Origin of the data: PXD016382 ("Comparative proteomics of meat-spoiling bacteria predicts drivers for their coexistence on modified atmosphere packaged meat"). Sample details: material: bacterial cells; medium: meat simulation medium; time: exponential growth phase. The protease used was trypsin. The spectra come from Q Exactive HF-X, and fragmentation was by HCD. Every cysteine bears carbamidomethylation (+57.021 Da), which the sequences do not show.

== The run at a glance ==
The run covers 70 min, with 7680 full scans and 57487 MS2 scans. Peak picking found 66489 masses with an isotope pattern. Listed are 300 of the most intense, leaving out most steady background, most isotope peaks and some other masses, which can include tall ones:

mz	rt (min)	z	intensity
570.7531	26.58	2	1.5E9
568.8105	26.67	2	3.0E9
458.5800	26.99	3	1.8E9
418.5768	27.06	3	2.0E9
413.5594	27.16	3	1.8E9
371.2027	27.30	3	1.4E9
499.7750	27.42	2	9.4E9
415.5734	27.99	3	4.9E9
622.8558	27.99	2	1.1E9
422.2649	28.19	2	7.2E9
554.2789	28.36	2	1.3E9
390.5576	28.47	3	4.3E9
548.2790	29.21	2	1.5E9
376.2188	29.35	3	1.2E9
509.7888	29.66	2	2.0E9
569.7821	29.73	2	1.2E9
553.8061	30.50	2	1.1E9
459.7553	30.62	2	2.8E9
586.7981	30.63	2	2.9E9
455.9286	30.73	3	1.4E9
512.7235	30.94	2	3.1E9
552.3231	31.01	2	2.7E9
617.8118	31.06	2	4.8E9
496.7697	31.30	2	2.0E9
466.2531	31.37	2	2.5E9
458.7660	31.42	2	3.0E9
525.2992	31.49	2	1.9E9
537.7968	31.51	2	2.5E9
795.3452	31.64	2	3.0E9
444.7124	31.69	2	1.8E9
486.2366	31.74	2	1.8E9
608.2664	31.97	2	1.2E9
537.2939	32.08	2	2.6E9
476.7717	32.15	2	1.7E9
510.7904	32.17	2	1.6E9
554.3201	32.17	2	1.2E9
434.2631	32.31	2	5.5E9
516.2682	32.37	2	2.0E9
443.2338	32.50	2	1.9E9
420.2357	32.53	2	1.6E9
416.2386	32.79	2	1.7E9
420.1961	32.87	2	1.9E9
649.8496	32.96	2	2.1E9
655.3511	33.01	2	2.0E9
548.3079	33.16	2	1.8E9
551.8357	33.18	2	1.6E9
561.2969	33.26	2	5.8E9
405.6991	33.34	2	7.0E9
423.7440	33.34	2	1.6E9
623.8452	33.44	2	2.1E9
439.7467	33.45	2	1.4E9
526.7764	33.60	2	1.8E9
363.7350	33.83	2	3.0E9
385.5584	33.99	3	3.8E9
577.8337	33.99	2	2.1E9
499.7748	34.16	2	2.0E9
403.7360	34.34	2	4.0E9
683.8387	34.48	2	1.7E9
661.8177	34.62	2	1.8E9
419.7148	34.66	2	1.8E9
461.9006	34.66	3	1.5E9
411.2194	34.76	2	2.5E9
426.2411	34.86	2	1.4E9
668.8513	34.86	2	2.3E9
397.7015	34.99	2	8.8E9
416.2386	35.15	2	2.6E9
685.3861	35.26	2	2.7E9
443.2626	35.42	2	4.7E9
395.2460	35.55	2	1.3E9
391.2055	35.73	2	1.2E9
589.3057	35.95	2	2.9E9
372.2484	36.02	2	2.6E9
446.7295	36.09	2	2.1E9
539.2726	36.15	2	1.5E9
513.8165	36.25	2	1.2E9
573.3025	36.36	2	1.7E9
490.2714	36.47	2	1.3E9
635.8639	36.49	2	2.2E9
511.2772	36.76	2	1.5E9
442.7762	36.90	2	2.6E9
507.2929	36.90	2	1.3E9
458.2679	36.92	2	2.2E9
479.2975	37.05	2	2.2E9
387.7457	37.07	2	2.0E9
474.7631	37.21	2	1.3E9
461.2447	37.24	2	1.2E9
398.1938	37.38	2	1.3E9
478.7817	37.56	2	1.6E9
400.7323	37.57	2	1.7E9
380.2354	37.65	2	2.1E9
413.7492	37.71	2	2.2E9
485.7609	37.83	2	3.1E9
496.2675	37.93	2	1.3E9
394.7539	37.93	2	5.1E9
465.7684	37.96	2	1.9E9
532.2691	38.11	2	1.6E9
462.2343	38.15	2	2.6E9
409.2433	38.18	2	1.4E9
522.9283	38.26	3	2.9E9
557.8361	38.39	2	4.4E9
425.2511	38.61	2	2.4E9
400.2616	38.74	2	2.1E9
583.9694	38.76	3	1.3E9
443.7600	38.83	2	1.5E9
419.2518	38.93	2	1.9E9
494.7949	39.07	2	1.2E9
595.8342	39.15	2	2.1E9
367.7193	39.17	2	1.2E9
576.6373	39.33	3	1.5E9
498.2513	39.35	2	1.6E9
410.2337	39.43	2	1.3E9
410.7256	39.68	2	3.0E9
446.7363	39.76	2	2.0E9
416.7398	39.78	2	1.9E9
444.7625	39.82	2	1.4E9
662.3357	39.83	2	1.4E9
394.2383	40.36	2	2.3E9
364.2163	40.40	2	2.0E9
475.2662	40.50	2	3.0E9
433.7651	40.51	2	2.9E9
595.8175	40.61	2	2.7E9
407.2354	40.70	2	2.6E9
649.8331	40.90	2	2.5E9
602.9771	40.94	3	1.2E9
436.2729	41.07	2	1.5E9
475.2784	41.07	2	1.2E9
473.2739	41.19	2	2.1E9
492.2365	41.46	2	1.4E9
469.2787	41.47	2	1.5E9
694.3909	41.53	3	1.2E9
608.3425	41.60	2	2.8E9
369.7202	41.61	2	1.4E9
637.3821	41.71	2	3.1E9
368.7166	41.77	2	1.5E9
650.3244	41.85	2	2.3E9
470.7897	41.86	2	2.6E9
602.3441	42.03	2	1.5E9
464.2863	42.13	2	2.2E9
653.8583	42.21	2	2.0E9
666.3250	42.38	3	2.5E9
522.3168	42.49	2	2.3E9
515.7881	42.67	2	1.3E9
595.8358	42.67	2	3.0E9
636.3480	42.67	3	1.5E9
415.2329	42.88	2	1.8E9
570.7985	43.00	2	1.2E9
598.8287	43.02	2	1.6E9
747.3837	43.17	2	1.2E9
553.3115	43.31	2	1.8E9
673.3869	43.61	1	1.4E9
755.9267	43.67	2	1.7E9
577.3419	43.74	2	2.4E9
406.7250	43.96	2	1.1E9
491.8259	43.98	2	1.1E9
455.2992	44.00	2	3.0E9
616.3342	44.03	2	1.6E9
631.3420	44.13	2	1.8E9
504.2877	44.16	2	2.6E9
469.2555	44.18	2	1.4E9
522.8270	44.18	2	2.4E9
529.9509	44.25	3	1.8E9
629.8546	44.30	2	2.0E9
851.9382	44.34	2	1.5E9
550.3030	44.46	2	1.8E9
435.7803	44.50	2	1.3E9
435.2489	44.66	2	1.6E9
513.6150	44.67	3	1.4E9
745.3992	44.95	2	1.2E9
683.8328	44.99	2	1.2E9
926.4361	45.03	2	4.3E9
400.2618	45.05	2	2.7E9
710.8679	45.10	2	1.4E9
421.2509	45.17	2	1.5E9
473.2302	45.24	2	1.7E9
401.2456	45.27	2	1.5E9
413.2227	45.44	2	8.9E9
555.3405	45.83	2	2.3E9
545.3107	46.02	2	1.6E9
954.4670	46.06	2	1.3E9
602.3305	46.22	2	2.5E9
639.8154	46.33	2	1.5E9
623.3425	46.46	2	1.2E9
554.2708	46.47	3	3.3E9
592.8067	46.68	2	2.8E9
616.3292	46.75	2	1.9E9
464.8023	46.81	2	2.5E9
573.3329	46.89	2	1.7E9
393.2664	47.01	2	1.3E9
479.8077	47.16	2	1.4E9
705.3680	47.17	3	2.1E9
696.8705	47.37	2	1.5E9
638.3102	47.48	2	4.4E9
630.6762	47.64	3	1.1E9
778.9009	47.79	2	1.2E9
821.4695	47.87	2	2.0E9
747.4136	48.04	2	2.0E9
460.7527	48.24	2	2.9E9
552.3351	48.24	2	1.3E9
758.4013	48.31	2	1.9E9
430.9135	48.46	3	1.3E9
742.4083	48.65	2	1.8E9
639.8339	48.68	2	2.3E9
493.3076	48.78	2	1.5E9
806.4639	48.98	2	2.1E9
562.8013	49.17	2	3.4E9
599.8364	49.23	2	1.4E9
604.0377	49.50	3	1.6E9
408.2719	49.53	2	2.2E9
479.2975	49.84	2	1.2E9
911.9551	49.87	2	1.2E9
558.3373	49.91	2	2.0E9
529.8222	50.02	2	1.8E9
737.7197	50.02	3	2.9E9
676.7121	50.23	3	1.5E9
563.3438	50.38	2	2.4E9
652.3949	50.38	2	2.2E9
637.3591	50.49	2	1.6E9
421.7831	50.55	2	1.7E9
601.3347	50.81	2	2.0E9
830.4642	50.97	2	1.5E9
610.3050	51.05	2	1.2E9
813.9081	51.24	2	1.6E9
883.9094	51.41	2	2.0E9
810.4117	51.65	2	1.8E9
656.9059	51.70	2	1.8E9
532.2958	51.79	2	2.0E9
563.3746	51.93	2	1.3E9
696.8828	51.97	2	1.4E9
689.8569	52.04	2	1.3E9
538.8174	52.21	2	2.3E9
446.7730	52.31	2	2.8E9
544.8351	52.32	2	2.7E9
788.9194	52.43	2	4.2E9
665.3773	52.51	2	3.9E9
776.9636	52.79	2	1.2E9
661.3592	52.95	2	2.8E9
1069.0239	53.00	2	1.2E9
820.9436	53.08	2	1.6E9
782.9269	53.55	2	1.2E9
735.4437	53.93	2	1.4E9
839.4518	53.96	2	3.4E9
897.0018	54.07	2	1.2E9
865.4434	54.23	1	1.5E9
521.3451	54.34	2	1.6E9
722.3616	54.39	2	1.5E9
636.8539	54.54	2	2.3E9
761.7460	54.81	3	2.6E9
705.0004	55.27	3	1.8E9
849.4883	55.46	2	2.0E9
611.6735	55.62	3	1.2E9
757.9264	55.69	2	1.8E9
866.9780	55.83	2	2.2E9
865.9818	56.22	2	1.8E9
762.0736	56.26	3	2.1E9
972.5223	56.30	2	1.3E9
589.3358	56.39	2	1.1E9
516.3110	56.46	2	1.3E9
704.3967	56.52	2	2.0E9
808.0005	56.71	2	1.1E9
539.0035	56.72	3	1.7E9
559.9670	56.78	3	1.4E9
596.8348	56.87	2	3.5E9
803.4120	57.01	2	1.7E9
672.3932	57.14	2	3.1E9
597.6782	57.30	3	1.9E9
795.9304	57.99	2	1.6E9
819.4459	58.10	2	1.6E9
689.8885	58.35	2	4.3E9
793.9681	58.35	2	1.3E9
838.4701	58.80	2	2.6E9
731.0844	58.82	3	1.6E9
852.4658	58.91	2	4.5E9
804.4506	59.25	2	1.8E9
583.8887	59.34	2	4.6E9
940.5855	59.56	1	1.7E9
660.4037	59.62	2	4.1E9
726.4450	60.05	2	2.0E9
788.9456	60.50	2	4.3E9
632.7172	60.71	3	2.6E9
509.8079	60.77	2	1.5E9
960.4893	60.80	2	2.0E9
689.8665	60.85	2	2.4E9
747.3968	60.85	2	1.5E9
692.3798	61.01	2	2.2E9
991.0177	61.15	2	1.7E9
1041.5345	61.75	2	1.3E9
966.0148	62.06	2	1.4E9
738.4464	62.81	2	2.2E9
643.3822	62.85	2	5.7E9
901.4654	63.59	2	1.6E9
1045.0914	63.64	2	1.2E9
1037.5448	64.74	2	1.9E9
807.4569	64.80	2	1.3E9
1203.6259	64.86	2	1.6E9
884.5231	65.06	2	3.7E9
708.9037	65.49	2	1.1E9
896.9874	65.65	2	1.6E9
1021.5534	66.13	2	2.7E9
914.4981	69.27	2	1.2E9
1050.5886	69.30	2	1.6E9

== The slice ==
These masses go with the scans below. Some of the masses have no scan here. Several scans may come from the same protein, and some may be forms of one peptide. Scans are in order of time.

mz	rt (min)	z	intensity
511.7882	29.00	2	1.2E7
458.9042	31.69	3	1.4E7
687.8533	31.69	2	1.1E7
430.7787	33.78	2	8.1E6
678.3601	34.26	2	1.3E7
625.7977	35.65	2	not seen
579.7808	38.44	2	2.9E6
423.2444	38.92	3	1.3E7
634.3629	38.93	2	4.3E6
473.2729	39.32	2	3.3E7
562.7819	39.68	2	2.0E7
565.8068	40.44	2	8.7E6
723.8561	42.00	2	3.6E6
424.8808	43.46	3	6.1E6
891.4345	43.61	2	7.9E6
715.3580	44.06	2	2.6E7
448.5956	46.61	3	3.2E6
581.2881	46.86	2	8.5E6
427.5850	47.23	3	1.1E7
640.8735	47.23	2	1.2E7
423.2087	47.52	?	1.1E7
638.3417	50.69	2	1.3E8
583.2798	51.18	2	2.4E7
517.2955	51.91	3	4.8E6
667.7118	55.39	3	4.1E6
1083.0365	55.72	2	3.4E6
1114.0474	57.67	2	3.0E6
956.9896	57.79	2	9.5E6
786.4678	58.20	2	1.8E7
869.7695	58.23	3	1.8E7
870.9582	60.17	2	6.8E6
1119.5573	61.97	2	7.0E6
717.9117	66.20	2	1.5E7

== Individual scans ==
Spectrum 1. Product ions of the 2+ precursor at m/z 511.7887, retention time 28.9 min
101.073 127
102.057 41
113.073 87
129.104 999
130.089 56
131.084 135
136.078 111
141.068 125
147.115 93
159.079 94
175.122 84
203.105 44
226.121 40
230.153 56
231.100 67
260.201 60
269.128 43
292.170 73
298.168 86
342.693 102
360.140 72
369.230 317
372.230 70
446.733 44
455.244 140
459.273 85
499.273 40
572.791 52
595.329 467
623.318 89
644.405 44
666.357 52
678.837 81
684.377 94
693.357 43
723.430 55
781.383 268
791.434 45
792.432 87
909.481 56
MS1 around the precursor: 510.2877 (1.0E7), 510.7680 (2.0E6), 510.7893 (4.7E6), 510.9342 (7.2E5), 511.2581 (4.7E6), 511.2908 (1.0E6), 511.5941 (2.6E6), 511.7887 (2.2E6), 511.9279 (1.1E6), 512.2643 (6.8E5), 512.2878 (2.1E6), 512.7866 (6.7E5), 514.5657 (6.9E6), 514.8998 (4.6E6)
Top candidate: IKDYNELK
Confidence in the match: confident, 99%
Interpreted peaks: {"147.115": "y1+", "260.201": "y2+", "666.357": "y5+", "781.383": "y6+", "909.481": "y7+", "455.244": "y7++", "129.104": "y1-H2O+", "130.089": "y1-NH3+", "446.733": "y7-NH3++", "102.057": "imm(E)", "136.078": "imm(Y)"}

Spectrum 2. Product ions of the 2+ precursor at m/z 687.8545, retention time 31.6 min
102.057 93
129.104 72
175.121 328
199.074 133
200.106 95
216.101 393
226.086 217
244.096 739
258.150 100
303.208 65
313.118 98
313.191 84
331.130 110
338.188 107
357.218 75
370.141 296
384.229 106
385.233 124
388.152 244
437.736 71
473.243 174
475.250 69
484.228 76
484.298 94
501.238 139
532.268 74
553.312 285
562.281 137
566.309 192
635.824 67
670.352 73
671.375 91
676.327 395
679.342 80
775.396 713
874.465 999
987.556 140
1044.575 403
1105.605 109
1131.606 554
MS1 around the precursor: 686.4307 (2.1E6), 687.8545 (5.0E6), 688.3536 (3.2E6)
Top candidate: NESGIVVNSHYR
Confidence in the match: confident, 99%
Interpreted peaks: {"175.121": "y1+", "338.188": "y2+", "475.250": "y3+", "562.281": "y4+", "676.327": "y5+", "775.396": "y6+", "874.465": "y7+", "437.736": "y7++", "987.556": "y8+", "1044.575": "y9+", "1131.606": "y10+", "566.309": "y10++", "244.096": "b2+", "331.130": "b3+", "388.152": "b4+", "501.238": "b5+", "226.086": "b2-H2O+", "313.118": "b3-H2O+", "370.141": "b4-H2O+", "216.101": "a2+", "473.243": "a5+", "679.342": "parent-NH3++", "258.150": "int. SGI", "313.191": "int. VVN", "357.218": "int. SGIV", "102.057": "imm(E)"}

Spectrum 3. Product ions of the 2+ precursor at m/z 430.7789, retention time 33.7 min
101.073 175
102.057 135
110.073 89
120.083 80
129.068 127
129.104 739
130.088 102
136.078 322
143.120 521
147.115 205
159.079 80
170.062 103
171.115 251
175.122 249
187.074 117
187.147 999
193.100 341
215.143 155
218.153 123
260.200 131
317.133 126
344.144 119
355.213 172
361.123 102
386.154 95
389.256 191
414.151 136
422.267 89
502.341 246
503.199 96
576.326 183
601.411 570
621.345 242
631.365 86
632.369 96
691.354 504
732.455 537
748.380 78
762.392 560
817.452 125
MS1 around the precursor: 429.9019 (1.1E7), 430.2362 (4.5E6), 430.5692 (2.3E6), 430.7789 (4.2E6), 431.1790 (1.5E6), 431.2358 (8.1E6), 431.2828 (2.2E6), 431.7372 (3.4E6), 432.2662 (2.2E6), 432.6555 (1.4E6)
Top candidate: KMVILTR
Confidence in the match: confident, 99%
Interpreted peaks: {"175.122": "y1+", "389.256": "y3+", "502.341": "y4+", "601.411": "y5+", "732.455": "y6+", "422.267": "parent-NH3++"}

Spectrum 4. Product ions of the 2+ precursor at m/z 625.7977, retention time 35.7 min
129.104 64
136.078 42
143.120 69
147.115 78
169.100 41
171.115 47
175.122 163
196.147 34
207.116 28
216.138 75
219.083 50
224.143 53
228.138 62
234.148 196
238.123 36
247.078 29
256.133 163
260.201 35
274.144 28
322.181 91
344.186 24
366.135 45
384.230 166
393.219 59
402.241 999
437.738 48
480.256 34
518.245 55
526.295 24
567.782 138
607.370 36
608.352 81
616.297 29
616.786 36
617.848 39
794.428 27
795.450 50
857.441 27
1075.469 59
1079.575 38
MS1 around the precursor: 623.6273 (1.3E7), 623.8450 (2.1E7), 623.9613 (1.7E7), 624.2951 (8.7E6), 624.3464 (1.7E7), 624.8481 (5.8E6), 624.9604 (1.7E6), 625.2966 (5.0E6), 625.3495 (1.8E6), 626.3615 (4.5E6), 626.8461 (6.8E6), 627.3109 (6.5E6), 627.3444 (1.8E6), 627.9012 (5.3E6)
Top candidate: DMESIRPMDR selected as M+1
Confidence in the match: confident, 99%
Interpreted peaks: {"175.122": "y1+", "518.245": "y4+", "437.738": "y7++", "567.782": "y9++", "247.078": "b2+", "1075.469": "b9+", "857.441": "y7-NH3+", "219.083": "a2+", "616.786": "parent-NH3++"}

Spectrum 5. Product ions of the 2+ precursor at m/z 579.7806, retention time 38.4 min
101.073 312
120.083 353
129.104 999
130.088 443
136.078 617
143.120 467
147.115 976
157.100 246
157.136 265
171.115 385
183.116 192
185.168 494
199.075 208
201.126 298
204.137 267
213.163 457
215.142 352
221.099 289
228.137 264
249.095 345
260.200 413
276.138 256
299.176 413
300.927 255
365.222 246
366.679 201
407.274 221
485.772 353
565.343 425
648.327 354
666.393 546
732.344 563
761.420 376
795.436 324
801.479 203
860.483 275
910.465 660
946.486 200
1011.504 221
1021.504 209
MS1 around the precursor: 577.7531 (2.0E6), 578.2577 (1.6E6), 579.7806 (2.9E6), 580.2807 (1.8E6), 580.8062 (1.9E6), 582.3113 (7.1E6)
Top candidate: M(ox)TDETGTFLK
Confidence in the match: confident, 99%
Interpreted peaks: {"147.115": "y1+", "260.200": "y2+", "407.274": "y3+", "565.343": "y5+", "666.393": "y6+", "795.436": "y7+", "910.465": "y8+", "249.095": "b2+", "129.104": "y1-H2O+", "130.088": "y1-NH3+", "221.099": "a2+", "120.083": "imm(F)"}

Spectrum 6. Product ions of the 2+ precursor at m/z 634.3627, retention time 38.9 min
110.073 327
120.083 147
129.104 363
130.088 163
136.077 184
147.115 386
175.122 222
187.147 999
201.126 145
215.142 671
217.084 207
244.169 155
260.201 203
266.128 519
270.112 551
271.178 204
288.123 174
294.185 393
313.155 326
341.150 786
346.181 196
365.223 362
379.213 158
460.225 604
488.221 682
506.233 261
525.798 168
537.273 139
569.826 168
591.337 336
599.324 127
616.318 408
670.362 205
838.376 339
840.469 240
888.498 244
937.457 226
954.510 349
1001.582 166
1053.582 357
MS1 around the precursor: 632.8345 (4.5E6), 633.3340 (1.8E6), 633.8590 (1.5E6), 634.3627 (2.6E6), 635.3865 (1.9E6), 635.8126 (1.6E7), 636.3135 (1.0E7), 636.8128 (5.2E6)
Top candidate: TIVNGLASDHLK
Confidence in the match: confident, 99%
Interpreted peaks: {"147.115": "y1+", "260.201": "y2+", "599.324": "y5+", "670.362": "y6+", "840.469": "y8+", "954.510": "y9+", "1053.582": "y10+", "215.142": "b2+", "129.104": "y1-H2O+", "130.088": "y1-NH3+", "187.147": "a2+", "110.073": "imm(H)"}

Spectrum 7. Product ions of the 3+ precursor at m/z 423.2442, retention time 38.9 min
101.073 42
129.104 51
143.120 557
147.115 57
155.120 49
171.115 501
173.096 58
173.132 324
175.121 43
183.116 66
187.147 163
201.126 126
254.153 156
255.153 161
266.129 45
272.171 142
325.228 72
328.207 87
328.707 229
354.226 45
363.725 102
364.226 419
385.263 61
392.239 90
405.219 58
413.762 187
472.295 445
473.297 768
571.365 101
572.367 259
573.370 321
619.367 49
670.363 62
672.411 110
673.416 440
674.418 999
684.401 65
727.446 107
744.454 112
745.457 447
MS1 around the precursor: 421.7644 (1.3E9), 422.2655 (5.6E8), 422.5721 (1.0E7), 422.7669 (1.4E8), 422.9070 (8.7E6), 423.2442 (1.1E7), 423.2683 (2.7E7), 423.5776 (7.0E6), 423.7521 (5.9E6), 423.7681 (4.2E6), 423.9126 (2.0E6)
Top candidate: TIVNGLASDHLK
Confidence in the match: tentative, 60%
Interpreted peaks: {"147.115": "y1+", "670.363": "y6+", "187.147": "a2+"}

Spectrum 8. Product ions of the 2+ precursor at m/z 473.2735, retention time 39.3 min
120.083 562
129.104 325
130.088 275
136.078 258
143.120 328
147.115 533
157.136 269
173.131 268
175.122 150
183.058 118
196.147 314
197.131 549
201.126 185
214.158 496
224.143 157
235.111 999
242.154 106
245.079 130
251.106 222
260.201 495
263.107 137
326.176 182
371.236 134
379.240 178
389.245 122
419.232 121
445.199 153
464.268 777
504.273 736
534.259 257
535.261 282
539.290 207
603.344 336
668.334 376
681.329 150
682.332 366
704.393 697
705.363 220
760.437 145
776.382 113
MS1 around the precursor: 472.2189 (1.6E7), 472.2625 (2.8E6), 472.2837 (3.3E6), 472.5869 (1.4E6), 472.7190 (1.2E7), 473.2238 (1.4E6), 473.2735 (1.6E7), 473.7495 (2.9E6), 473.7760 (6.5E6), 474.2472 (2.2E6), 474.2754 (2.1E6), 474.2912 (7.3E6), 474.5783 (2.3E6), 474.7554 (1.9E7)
Top candidate: QLTVDEIK
Confidence in the match: confident, 99%
Interpreted peaks: {"147.115": "y1+", "260.201": "y2+", "389.245": "y3+", "504.273": "y4+", "603.344": "y5+", "704.393": "y6+", "242.154": "b2+", "129.104": "y1-H2O+", "130.088": "y1-NH3+", "371.236": "y3-H2O+", "224.143": "b2-H2O+", "326.176": "b3-NH3+", "539.290": "b5-H2O+", "668.334": "b6-H2O+", "214.158": "a2+", "464.268": "parent-H2O++", "173.131": "int. TV-CO", "201.126": "int. TV", "245.079": "int. DE", "445.199": "int. TVDE"}

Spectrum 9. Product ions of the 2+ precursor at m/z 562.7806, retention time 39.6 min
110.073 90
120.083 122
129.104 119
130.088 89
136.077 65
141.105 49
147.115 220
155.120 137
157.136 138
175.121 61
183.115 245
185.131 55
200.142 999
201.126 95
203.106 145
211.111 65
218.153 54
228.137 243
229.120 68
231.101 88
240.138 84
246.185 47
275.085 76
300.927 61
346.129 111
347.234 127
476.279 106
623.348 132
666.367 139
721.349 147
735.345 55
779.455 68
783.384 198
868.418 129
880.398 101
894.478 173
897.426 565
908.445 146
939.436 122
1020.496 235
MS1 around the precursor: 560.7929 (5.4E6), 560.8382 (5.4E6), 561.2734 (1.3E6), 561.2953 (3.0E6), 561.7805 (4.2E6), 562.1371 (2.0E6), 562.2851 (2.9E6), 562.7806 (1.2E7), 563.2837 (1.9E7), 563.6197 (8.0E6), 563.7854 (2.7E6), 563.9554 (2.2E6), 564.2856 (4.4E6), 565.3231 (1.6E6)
Top candidate: NLNCFETVK
Confidence in the match: confident, 99%
Interpreted peaks: {"147.115": "y1+", "246.185": "y2+", "347.234": "y3+", "476.279": "y4+", "623.348": "y5+", "783.384": "y6+", "897.426": "y7+", "228.137": "b2+", "129.104": "y1-H2O+", "130.088": "y1-NH3+", "880.398": "y7-NH3+", "211.111": "b2-NH3+", "200.142": "a2+", "183.115": "int. TV-H2O", "201.126": "int. TV", "203.106": "int. ET-CO", "231.101": "int. ET", "275.085": "int. NC", "120.083": "imm(F)"}

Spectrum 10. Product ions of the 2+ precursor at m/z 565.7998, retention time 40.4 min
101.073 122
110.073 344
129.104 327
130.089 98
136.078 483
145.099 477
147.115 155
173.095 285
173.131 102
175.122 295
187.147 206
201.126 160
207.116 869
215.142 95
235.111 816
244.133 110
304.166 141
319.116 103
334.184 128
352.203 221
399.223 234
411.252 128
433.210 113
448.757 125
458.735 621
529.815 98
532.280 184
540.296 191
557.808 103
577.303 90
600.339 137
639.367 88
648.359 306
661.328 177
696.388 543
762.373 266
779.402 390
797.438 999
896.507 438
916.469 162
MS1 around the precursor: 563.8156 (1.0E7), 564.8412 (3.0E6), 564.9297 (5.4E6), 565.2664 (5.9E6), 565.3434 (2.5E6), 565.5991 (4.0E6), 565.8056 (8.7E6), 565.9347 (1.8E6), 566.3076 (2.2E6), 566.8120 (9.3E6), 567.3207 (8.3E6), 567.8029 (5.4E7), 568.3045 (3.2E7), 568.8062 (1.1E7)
Top candidate: TLHMSMVGVR
Confidence in the match: fairly confident, 90%
Interpreted peaks: {"175.122": "y1+", "648.359": "y6+", "779.402": "y7+", "916.469": "y8+", "458.735": "y8++", "215.142": "b2+", "352.203": "b3+", "762.373": "y7-NH3+", "187.147": "a2+", "110.073": "imm(H)"}

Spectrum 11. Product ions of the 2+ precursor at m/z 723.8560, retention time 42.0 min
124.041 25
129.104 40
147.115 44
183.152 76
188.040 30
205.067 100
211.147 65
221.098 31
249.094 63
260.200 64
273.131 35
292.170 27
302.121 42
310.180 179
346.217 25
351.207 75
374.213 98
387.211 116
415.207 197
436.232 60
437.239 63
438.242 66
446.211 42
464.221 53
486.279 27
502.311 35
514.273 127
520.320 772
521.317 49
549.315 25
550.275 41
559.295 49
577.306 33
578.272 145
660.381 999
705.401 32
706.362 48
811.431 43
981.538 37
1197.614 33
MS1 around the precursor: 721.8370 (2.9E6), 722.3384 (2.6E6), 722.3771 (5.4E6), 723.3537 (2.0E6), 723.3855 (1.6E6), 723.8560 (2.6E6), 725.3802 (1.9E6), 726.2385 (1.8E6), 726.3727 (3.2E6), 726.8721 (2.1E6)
Top candidate: M(ox)TSEGLSYETALK selected as M+1
Confidence in the match: fairly confident, 85%
Interpreted peaks: {"147.115": "y1+", "260.200": "y2+", "811.431": "y7+", "981.538": "y9+", "1197.614": "y11+", "249.094": "b2+", "129.104": "y1-H2O+", "221.098": "a2+"}

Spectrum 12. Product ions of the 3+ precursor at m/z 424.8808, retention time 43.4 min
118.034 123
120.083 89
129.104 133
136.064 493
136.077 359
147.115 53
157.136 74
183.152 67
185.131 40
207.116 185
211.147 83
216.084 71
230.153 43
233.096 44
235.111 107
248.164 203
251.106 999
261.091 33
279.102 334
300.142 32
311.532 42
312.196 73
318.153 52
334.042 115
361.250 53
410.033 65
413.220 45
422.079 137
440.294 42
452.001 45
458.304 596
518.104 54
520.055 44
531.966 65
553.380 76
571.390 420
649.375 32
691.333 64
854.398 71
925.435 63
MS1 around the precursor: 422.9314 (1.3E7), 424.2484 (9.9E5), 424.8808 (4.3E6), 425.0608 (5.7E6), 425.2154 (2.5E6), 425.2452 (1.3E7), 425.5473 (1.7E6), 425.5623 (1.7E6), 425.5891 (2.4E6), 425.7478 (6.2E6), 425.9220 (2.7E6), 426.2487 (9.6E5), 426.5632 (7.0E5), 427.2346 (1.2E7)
Top candidate: IAYAYFMHEK
Confidence in the match: fairly confident, 90%
Interpreted peaks: {"147.115": "y1+", "413.220": "y3+", "207.116": "y3++", "691.333": "y5+", "854.398": "y6+", "925.435": "y7+", "185.131": "b2+", "129.104": "y1-H2O+", "157.136": "a2+", "120.083": "imm(F)", "136.077": "imm(Y)"}

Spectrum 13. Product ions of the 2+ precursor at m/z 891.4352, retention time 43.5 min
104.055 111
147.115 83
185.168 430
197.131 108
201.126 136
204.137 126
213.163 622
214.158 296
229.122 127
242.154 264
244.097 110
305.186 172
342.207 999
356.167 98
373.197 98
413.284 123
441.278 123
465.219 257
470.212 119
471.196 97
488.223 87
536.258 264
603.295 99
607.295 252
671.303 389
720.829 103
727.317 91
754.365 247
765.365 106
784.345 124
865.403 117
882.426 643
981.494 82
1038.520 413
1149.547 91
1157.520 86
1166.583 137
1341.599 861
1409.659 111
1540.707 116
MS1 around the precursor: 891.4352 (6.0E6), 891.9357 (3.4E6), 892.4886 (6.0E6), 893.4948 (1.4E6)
Top candidate: QLMDQQGVQFAACTGK
Confidence in the match: confident, 99%
Interpreted peaks: {"147.115": "y1+", "204.137": "y2+", "305.186": "y3+", "465.219": "y4+", "536.258": "y5+", "607.295": "y6+", "754.365": "y7+", "882.426": "y8+", "981.494": "y9+", "1038.520": "y10+", "1166.583": "y11+", "1409.659": "y13+", "1540.707": "y14+", "242.154": "b2+", "373.197": "b3+", "488.223": "b4+", "865.403": "y8-NH3+", "1149.547": "y11-NH3+", "356.167": "b3-NH3+", "470.212": "b4-H2O+", "471.196": "b4-NH3+", "727.317": "b6-NH3+", "784.345": "b7-NH3+", "214.158": "a2+", "244.097": "int. DQ", "104.055": "imm(M)"}

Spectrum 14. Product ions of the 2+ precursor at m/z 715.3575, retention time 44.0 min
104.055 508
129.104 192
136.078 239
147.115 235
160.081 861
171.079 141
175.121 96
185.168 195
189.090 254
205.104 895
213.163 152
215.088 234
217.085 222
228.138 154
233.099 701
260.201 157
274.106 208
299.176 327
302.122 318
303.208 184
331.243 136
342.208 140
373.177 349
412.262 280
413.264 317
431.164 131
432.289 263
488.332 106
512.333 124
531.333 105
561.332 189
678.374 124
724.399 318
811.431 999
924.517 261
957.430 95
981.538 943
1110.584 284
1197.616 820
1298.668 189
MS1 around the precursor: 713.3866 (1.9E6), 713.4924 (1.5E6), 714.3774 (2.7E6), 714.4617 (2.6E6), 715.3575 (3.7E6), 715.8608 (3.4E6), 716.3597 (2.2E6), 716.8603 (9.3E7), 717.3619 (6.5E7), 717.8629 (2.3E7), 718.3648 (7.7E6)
Top candidate: MTSEGLSYETALK
Confidence in the match: confident, 99%
Interpreted peaks: {"147.115": "y1+", "260.201": "y2+", "331.243": "y3+", "432.289": "y4+", "561.332": "y5+", "724.399": "y6+", "811.431": "y7+", "924.517": "y8+", "981.538": "y9+", "1110.584": "y10+", "1197.616": "y11+", "1298.668": "y12+", "233.099": "b2+", "129.104": "y1-H2O+", "215.088": "b2-H2O+", "302.122": "b3-H2O+", "431.164": "b4-H2O+", "205.104": "a2+", "171.079": "int. TS-H2O", "189.090": "int. TS", "217.085": "int. SE", "274.106": "int. SEG", "104.055": "imm(M)", "136.078": "imm(Y)"}

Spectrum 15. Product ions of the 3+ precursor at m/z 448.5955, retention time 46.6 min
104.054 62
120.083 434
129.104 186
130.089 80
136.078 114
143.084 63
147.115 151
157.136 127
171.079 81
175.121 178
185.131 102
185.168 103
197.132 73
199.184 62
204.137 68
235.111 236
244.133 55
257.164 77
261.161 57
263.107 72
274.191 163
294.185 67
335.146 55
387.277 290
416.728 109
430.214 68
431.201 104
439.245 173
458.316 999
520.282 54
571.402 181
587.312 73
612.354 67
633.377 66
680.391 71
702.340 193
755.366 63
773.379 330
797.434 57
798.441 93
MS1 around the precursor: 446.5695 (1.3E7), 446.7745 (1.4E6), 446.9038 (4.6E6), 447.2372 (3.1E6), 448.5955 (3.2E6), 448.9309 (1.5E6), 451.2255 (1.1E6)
Top candidate: KDITEDAIAIVR
Confidence in the match: confident, 99%
Interpreted peaks: {"175.121": "y1+", "274.191": "y2+", "387.277": "y3+", "458.316": "y4+", "571.402": "y5+", "244.133": "b2+", "587.312": "b5+", "702.340": "b6+", "773.379": "b7+", "257.164": "y2-NH3+", "755.366": "b7-H2O+", "157.136": "int. AI-CO", "185.131": "int. AI"}

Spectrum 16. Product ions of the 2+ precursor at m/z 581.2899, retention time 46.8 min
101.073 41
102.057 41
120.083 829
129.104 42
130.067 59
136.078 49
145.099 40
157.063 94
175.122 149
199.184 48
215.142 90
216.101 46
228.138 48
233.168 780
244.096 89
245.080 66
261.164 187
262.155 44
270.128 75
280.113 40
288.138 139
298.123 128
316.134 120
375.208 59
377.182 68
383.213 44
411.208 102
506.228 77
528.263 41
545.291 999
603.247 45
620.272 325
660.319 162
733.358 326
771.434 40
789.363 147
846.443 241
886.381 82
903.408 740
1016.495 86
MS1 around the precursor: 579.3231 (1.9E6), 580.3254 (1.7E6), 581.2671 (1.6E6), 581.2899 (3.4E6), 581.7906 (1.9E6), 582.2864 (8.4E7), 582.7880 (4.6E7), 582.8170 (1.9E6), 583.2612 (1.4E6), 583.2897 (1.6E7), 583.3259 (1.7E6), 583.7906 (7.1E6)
Top candidate: EWLLNESDR
Confidence in the match: confident, 99%
Interpreted peaks: {"175.122": "y1+", "377.182": "y3+", "506.228": "y4+", "620.272": "y5+", "733.358": "y6+", "846.443": "y7+", "316.134": "b2+", "603.247": "y5-NH3+", "298.123": "b2-H2O+", "411.208": "b3-H2O+", "102.057": "a1+", "288.138": "a2+"}
Another precursor seems to contribute: FLNEDPWSR, charge 2, m/z 582.29; its peaks: b2+ 261.164, y2+ 262.155, b3+ 375.208, y4+ 545.291, y5+ 660.319, y6+ 789.363, y7+ 903.408, y8+ 1016.495

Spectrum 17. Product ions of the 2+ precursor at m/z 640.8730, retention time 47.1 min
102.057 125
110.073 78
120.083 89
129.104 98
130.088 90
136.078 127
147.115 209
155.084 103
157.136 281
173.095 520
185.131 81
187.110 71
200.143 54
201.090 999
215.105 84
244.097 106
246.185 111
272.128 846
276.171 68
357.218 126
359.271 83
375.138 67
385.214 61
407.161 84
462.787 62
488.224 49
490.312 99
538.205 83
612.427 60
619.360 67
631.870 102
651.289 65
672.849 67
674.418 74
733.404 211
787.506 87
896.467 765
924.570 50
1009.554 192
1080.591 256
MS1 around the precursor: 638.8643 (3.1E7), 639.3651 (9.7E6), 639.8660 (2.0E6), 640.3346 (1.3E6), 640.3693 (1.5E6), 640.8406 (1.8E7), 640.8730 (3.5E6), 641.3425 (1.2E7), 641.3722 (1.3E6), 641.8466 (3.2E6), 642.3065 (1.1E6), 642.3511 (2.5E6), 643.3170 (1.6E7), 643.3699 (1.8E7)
Top candidate: ENLHLALETLK
Confidence in the match: fairly confident, 90%
Interpreted peaks: {"147.115": "y1+", "674.418": "y6+", "787.506": "y7+", "924.570": "y8+", "462.787": "y8++", "244.097": "b2+", "129.104": "y1-H2O+", "130.088": "y1-NH3+", "102.057": "a1+", "631.870": "parent-H2O++", "110.073": "imm(H)"}
Another precursor seems to contribute: AEAIYNEMIVK, charge 2, m/z 640.84; its peaks: b2+ 201.090, y2+ 246.185, b3+ 272.128, y3+ 359.271, b4+ 385.214, y4+ 490.312, y5+ 619.360, y6+ 733.404, y7+ 896.467, y8+ 1009.554, y9+ 1080.591

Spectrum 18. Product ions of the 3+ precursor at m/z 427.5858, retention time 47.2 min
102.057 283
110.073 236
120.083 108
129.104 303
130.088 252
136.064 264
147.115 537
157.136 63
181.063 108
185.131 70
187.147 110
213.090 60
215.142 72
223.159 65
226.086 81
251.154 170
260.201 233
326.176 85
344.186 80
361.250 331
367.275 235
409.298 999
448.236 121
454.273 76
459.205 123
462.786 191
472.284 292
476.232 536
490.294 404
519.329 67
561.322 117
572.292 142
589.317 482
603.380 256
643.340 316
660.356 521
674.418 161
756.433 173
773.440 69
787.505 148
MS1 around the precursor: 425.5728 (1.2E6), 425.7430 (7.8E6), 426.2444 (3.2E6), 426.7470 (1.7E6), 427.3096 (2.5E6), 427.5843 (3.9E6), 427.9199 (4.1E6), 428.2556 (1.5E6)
The same neutral mass as scan 17, at another charge and at about the same time. Recurring here: scan 17's y1+, y6+, y7+ and y8++.
Top candidate: ENLHLALETLK
Confidence in the match: confident, 99%
Interpreted peaks: {"147.115": "y1+", "260.201": "y2+", "361.250": "y3+", "490.294": "y4+", "603.380": "y5+", "674.418": "y6+", "787.505": "y7+", "462.786": "y8++", "519.329": "y9++", "129.104": "y1-H2O+", "130.088": "y1-NH3+", "472.284": "y4-H2O+", "454.273": "y8-NH3++", "226.086": "b2-H2O+", "476.232": "b4-H2O+", "589.317": "b5-H2O+", "660.356": "b6-H2O+", "773.440": "b7-H2O+", "102.057": "a1+", "157.136": "int. LA-CO", "185.131": "int. LA", "187.147": "int. TL-CO", "215.142": "int. TL", "223.159": "int. LH-CO", "251.154": "int. LH", "326.176": "int. LET-H2O", "344.186": "int. LET", "110.073": "imm(H)"}

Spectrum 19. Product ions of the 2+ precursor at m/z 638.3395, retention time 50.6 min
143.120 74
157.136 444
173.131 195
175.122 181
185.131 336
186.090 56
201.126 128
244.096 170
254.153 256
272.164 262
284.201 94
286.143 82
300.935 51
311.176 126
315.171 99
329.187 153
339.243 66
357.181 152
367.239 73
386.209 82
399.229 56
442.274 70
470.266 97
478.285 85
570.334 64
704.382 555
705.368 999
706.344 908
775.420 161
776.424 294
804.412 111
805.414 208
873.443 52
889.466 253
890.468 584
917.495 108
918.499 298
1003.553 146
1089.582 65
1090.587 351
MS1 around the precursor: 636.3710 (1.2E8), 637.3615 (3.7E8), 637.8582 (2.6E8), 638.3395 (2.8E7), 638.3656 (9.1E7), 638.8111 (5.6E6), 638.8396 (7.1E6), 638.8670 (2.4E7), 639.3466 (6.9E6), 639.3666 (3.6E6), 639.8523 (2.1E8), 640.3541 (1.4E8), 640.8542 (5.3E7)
Top candidate: no reliable match

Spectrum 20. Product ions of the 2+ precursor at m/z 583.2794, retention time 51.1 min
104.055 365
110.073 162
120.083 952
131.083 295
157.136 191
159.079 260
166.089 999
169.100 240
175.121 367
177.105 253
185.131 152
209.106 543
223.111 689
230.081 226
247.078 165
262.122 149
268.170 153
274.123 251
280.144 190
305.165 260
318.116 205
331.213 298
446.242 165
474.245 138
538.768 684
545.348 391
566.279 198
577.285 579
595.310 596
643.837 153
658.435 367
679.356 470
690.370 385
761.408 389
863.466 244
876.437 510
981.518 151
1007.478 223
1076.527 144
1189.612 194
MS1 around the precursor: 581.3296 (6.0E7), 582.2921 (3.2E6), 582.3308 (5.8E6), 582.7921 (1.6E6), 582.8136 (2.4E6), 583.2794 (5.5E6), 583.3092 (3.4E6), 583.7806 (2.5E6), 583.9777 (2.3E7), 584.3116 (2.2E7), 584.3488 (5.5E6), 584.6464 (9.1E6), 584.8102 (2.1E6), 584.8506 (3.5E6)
Top candidate: SAMDAIMDVGR
Confidence in the match: confident, 99%
Interpreted peaks: {"175.121": "y1+", "331.213": "y3+", "446.242": "y4+", "577.285": "y5+", "690.370": "y6+", "761.408": "y7+", "876.437": "y8+", "1007.478": "y9+", "159.079": "b2+", "280.144": "y5-H2O++", "131.083": "a2+", "318.116": "int. AMD", "104.055": "imm(M)"}

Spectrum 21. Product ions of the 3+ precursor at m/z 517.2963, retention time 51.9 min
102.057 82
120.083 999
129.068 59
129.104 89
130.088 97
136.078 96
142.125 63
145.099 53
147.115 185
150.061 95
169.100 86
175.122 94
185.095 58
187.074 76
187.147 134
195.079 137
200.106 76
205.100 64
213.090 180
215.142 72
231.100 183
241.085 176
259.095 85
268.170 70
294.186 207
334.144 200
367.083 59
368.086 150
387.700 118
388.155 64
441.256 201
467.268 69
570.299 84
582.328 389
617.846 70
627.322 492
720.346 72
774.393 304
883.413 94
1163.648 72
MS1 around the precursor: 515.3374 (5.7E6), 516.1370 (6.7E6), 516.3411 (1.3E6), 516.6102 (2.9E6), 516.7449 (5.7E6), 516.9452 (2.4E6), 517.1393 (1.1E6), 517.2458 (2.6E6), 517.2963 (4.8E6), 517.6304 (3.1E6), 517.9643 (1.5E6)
Top candidate: ITTAPDLNHWIIR
Confidence in the match: fairly confident, 90%
Interpreted peaks: {"175.122": "y1+", "1163.648": "y9+", "582.328": "y9++", "617.846": "y10++", "215.142": "b2+", "187.147": "a2+"}
Another precursor seems to contribute: EEFGEFFK, charge 2, m/z 516.75; its peaks: y1+ 147.115, b2+ 259.095, y2+ 294.186, y3+ 441.256, y4+ 570.299, y5+ 627.322, y6+ 774.393

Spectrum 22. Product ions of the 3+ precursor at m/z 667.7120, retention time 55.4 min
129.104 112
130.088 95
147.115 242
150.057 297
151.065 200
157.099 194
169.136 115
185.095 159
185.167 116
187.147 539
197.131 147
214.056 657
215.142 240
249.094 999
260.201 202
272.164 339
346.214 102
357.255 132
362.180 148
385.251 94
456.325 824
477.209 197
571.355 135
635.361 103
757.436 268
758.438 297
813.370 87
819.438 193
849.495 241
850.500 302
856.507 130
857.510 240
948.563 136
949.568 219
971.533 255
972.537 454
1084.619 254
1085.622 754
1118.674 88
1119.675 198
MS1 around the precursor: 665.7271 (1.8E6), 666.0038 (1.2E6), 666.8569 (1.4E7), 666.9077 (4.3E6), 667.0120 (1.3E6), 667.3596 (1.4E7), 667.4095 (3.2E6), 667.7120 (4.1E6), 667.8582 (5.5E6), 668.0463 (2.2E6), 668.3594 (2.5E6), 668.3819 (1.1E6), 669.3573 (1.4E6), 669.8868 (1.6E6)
Top candidate: GEDKLYIPVEQLELVQK
Confidence in the match: fairly confident, 90%
Interpreted peaks: {"147.115": "y1+", "857.510": "y7+", "1085.622": "y9+", "850.500": "y14++", "972.537": "y16++", "819.438": "b7+", "129.104": "y1-H2O+", "130.088": "y1-NH3+"}

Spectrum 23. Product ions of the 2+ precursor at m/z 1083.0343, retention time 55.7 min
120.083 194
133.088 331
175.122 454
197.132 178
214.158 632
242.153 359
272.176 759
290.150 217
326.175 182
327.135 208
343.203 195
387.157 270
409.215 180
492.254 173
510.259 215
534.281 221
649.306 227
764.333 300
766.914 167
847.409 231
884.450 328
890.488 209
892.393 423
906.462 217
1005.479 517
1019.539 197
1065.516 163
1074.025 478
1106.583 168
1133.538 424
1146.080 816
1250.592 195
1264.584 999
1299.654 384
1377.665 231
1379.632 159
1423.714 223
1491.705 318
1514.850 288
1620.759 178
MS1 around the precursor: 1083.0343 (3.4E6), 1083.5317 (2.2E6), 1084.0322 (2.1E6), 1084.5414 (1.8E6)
Top candidate: QITTTENIMQLQDDMIDR
Confidence in the match: confident, 99%
Interpreted peaks: {"175.122": "y1+", "290.150": "y2+", "534.281": "y4+", "649.306": "y5+", "764.333": "y6+", "892.393": "y7+", "1005.479": "y8+", "1133.538": "y9+", "1264.584": "y10+", "1377.665": "y11+", "1491.705": "y12+", "1620.759": "y13+", "242.153": "b2+", "343.203": "b3+", "326.175": "b3-NH3+", "884.450": "b8-NH3+", "214.158": "a2+", "1074.025": "parent-H2O++"}

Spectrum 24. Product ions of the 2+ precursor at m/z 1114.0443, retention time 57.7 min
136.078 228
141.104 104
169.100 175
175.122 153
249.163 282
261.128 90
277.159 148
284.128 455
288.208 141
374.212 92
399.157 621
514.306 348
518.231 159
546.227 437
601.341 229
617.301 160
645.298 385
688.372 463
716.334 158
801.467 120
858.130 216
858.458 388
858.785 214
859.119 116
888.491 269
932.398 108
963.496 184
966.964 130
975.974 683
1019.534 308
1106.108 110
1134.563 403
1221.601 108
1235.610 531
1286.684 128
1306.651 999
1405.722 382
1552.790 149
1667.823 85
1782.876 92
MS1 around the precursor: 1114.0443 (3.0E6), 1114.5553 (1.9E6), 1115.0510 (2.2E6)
Top candidate: LYPADDFVATDMSISSPELR
Confidence in the match: fairly confident, 90%
Interpreted peaks: {"175.122": "y1+", "288.208": "y2+", "514.306": "y4+", "601.341": "y5+", "688.372": "y6+", "888.491": "y8+", "1019.534": "y9+", "1134.563": "y10+", "1235.610": "y11+", "1306.651": "y12+", "1405.722": "y13+", "1552.790": "y14+", "1667.823": "y15+", "975.974": "y18++", "277.159": "b2+", "374.212": "b3+", "966.964": "y18-H2O++", "249.163": "a2+", "141.104": "int. PA-CO", "169.100": "int. PA", "261.128": "int. YP", "284.128": "int. PAD", "399.157": "int. PADD", "546.227": "int. PADDF", "645.298": "int. PADDFV", "136.078": "imm(Y)"}

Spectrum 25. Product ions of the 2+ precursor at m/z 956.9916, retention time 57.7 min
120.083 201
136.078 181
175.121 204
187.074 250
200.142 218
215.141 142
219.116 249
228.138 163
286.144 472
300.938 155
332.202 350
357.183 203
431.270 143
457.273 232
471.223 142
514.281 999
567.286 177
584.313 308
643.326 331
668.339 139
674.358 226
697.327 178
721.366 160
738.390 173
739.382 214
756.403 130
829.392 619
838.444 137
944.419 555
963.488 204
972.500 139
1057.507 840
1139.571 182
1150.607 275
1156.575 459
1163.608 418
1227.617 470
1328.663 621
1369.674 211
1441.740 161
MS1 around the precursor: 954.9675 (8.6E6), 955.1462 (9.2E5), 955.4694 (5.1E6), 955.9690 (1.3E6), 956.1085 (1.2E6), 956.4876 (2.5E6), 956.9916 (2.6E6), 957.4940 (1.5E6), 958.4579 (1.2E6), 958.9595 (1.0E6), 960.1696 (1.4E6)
Top candidate: LSFGMNVSLDDVSTTGIR selected as M+1
Confidence in the match: tentative, 45%
Interpreted peaks: {"175.121": "y1+", "963.488": "y9+", "1163.608": "y11+", "120.083": "imm(F)"}

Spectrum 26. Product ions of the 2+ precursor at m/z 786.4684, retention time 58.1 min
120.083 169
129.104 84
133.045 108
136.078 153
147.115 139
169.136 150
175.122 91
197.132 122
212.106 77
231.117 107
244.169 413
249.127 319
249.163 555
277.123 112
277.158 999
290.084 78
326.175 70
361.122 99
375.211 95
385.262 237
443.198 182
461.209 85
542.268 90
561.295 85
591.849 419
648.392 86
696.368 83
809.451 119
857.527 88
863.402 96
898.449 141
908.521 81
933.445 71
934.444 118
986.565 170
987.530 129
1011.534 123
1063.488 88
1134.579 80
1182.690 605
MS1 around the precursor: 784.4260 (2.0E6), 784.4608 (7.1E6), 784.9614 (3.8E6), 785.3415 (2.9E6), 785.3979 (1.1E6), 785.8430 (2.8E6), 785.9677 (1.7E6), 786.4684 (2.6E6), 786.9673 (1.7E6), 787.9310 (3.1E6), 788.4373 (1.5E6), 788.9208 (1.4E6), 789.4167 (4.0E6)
Top candidate: LYIPVEQLELVQK
Confidence in the match: fairly confident, 90%
Interpreted peaks: {"147.115": "y1+", "857.527": "y7+", "986.565": "y8+", "1182.690": "y10+", "591.849": "y10++", "648.392": "y11++", "277.158": "b2+", "129.104": "y1-H2O+", "249.163": "a2+", "169.136": "int. PV-CO", "197.132": "int. PV", "326.175": "int. PVE", "696.368": "int. PVEQLE", "136.078": "imm(Y)"}

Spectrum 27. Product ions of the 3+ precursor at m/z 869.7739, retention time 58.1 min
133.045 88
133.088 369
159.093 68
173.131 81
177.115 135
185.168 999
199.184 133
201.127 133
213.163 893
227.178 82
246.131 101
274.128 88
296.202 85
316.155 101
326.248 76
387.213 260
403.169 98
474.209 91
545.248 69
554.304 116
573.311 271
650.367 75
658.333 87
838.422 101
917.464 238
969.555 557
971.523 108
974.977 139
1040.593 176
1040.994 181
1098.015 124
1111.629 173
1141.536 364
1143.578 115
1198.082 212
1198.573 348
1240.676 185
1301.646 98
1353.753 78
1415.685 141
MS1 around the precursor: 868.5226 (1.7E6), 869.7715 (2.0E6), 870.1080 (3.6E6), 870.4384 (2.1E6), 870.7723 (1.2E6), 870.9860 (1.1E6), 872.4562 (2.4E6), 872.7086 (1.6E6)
Top candidate: LVISDMDGTFLNSAGDFNRPFYK
Confidence in the match: confident, 99%
Interpreted peaks: {"554.304": "y4+", "971.523": "y7+", "1143.578": "y9+", "1301.646": "y11+", "1415.685": "y12+", "838.422": "y14++", "917.464": "y16++", "974.977": "y17++", "1098.015": "y19++", "1141.536": "y20++", "1198.082": "y21++", "213.163": "b2+", "326.248": "b3+", "185.168": "a2+", "173.131": "int. IS-CO", "201.127": "int. IS", "316.155": "int. ISD", "1198.573": "y21++ M+1"}

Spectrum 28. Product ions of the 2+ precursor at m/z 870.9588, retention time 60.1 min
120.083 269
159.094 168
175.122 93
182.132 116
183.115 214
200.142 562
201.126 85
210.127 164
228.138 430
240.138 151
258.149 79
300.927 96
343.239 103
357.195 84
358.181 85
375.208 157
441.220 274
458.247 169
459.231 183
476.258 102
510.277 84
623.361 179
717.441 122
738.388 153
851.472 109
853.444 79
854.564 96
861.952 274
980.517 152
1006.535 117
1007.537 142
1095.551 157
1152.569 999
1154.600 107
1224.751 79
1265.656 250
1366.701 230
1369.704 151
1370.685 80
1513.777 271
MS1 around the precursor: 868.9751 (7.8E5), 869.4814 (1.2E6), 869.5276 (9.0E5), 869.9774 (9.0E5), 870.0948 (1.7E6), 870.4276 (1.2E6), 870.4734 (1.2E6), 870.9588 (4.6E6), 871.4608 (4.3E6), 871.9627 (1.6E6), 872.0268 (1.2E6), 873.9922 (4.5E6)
Top candidate: QVFTIGDEIDLTSFR
Confidence in the match: confident, 99%
Interpreted peaks: {"175.122": "y1+", "510.277": "y4+", "623.361": "y5+", "738.388": "y6+", "851.472": "y7+", "980.517": "y8+", "1095.551": "y9+", "1152.569": "y10+", "1265.656": "y11+", "1366.701": "y12+", "1513.777": "y13+", "228.138": "b2+", "375.208": "b3+", "476.258": "b4+", "210.127": "b2-H2O+", "357.195": "b3-H2O+", "358.181": "b3-NH3+", "458.247": "b4-H2O+", "459.231": "b4-NH3+", "200.142": "a2+", "861.952": "parent-H2O++", "120.083": "imm(F)"}

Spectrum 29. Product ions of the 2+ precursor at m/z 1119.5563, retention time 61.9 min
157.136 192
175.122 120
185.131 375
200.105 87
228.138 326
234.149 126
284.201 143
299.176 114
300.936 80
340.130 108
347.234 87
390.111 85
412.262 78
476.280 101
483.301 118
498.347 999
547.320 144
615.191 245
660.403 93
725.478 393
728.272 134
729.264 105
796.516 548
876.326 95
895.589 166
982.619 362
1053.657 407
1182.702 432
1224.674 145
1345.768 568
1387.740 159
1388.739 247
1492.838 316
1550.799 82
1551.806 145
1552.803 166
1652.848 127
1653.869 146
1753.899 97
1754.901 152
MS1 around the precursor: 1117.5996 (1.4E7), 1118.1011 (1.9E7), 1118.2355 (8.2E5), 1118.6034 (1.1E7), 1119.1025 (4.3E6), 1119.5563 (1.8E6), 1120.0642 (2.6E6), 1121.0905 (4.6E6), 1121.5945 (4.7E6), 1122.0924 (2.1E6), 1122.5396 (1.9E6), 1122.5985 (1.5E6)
Top candidate: ENNCDLFYEASVAGGIPILR
Confidence in the match: fairly confident, 90%
Interpreted peaks: {"175.122": "y1+", "498.347": "y4+", "725.478": "y7+", "796.516": "y8+", "895.589": "y9+", "982.619": "y10+", "1053.657": "y11+", "1182.702": "y12+", "1345.768": "y13+", "1492.838": "y14+", "483.301": "y10-NH3++", "340.130": "b3-H2O+", "615.191": "b5-H2O+", "728.272": "b6-H2O+", "729.264": "b6-NH3+", "876.326": "b7-NH3+", "228.138": "int. VAG", "299.176": "int. AGGI", "390.111": "int. NCD"}

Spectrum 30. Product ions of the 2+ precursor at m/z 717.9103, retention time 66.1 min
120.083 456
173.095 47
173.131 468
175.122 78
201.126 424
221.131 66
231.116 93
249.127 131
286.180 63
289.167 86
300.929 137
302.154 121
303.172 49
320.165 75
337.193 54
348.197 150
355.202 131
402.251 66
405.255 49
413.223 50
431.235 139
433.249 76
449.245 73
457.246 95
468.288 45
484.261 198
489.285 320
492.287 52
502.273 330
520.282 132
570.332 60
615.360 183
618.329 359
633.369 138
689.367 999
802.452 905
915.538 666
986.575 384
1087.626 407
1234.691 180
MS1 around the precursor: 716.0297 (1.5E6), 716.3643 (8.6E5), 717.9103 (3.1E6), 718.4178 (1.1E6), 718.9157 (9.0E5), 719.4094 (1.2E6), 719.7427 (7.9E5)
Top candidate: SLFTALIAESLNR
Confidence in the match: confident, 99%
Interpreted peaks: {"175.122": "y1+", "289.167": "y2+", "402.251": "y3+", "489.285": "y4+", "618.329": "y5+", "689.367": "y6+", "802.452": "y7+", "915.538": "y8+", "986.575": "y9+", "1087.626": "y10+", "1234.691": "y11+", "201.126": "b2+", "348.197": "b3+", "449.245": "b4+", "520.282": "b5+", "633.369": "b6+", "431.235": "b4-H2O+", "502.273": "b5-H2O+", "615.360": "b6-H2O+", "173.131": "a2+", "492.287": "a5+", "173.095": "int. TA", "221.131": "int. FT-CO", "231.116": "int. FT-H2O", "249.127": "int. FT", "286.180": "int. TAL", "302.154": "int. FTA-H2O", "320.165": "int. FTA", "433.249": "int. LFTA", "120.083": "imm(F)"}

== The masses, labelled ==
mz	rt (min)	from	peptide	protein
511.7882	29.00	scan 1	IKDYNELK	mfd
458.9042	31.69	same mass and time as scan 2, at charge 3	NESGIVVNSHYR	hom
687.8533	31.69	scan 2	NESGIVVNSHYR	hom
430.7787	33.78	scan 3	KMVILTR	hom
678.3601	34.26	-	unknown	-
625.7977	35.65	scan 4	DMESIRPMDR selected as M+1	mfd
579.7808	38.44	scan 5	M(ox)TDETGTFLK	hom
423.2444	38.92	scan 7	TIVNGLASDHLK (uncertain)	hom, if the peptide is right
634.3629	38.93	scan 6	TIVNGLASDHLK	hom
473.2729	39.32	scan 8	QLTVDEIK	hom
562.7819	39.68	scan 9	NLNCFETVK	Putative hydrolase (A0A2X0SE46)
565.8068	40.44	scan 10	TLHMSMVGVR	mfd
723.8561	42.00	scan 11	M(ox)TSEGLSYETALK selected as M+1	hom
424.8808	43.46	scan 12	IAYAYFMHEK	mfd
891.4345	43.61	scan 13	QLMDQQGVQFAACTGK	Putative hydrolase (A0A2X0SE46)
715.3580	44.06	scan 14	MTSEGLSYETALK	hom
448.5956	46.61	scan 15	KDITEDAIAIVR	Putative hydrolase (A0A2X0SE46)
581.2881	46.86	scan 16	EWLLNESDR	mfd
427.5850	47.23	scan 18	ENLHLALETLK	hom
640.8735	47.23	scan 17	ENLHLALETLK	hom
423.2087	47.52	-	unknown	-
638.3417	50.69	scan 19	unknown	-
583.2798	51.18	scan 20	SAMDAIMDVGR	pyrR
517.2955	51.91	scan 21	ITTAPDLNHWIIR	LysR family transcriptional regulator (A0A1D2LPE4)
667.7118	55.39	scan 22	GEDKLYIPVEQLELVQK	mfd
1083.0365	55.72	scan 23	QITTTENIMQLQDDMIDR	mfd
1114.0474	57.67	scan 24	LYPADDFVATDMSISSPELR	mfd
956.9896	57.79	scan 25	LSFGMNVSLDDVSTTGIR selected as M+1 (only a guess)	hom, if the peptide is right
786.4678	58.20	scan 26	LYIPVEQLELVQK	mfd
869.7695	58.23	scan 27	LVISDMDGTFLNSAGDFNRPFYK	Putative hydrolase (A0A2X0SE46)
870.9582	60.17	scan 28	QVFTIGDEIDLTSFR	mfd
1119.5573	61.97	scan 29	ENNCDLFYEASVAGGIPILR	hom
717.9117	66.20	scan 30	SLFTALIAESLNR	mfd

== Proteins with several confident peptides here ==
- Scans 1, 4, 10, 12, 16, 22, 23, 24, 26, 28 and 30: 11 peptides of Transcription-repair-coupling factor (mfd, A0A2X0SDE7). These scans cover residues 40-52, 82-101, 141-155, 229-237, 495-502, 539-555, 639-648, 786-795, 933-942 and 1054-1071 of its 1178 residues.
- Scans 2, 3, 5, 6, 8, 11, 14, 17, 18 and 29: 8 peptides of Homoserine dehydrogenase (hom, A0A1D2KIY0). These scans cover residues 121-152, 169-181, 205-211, 230-237, 355-364 and 401-423 of its 426 residues. Scans 7 and 25 may belong here too.
- Scans 9, 13, 15 and 27: 4 peptides of Putative hydrolase (BTBSAS_80102, A0A2X0SE46). These scans cover residues 4-26, 30-45, 116-127 and 155-163 of its 269 residues.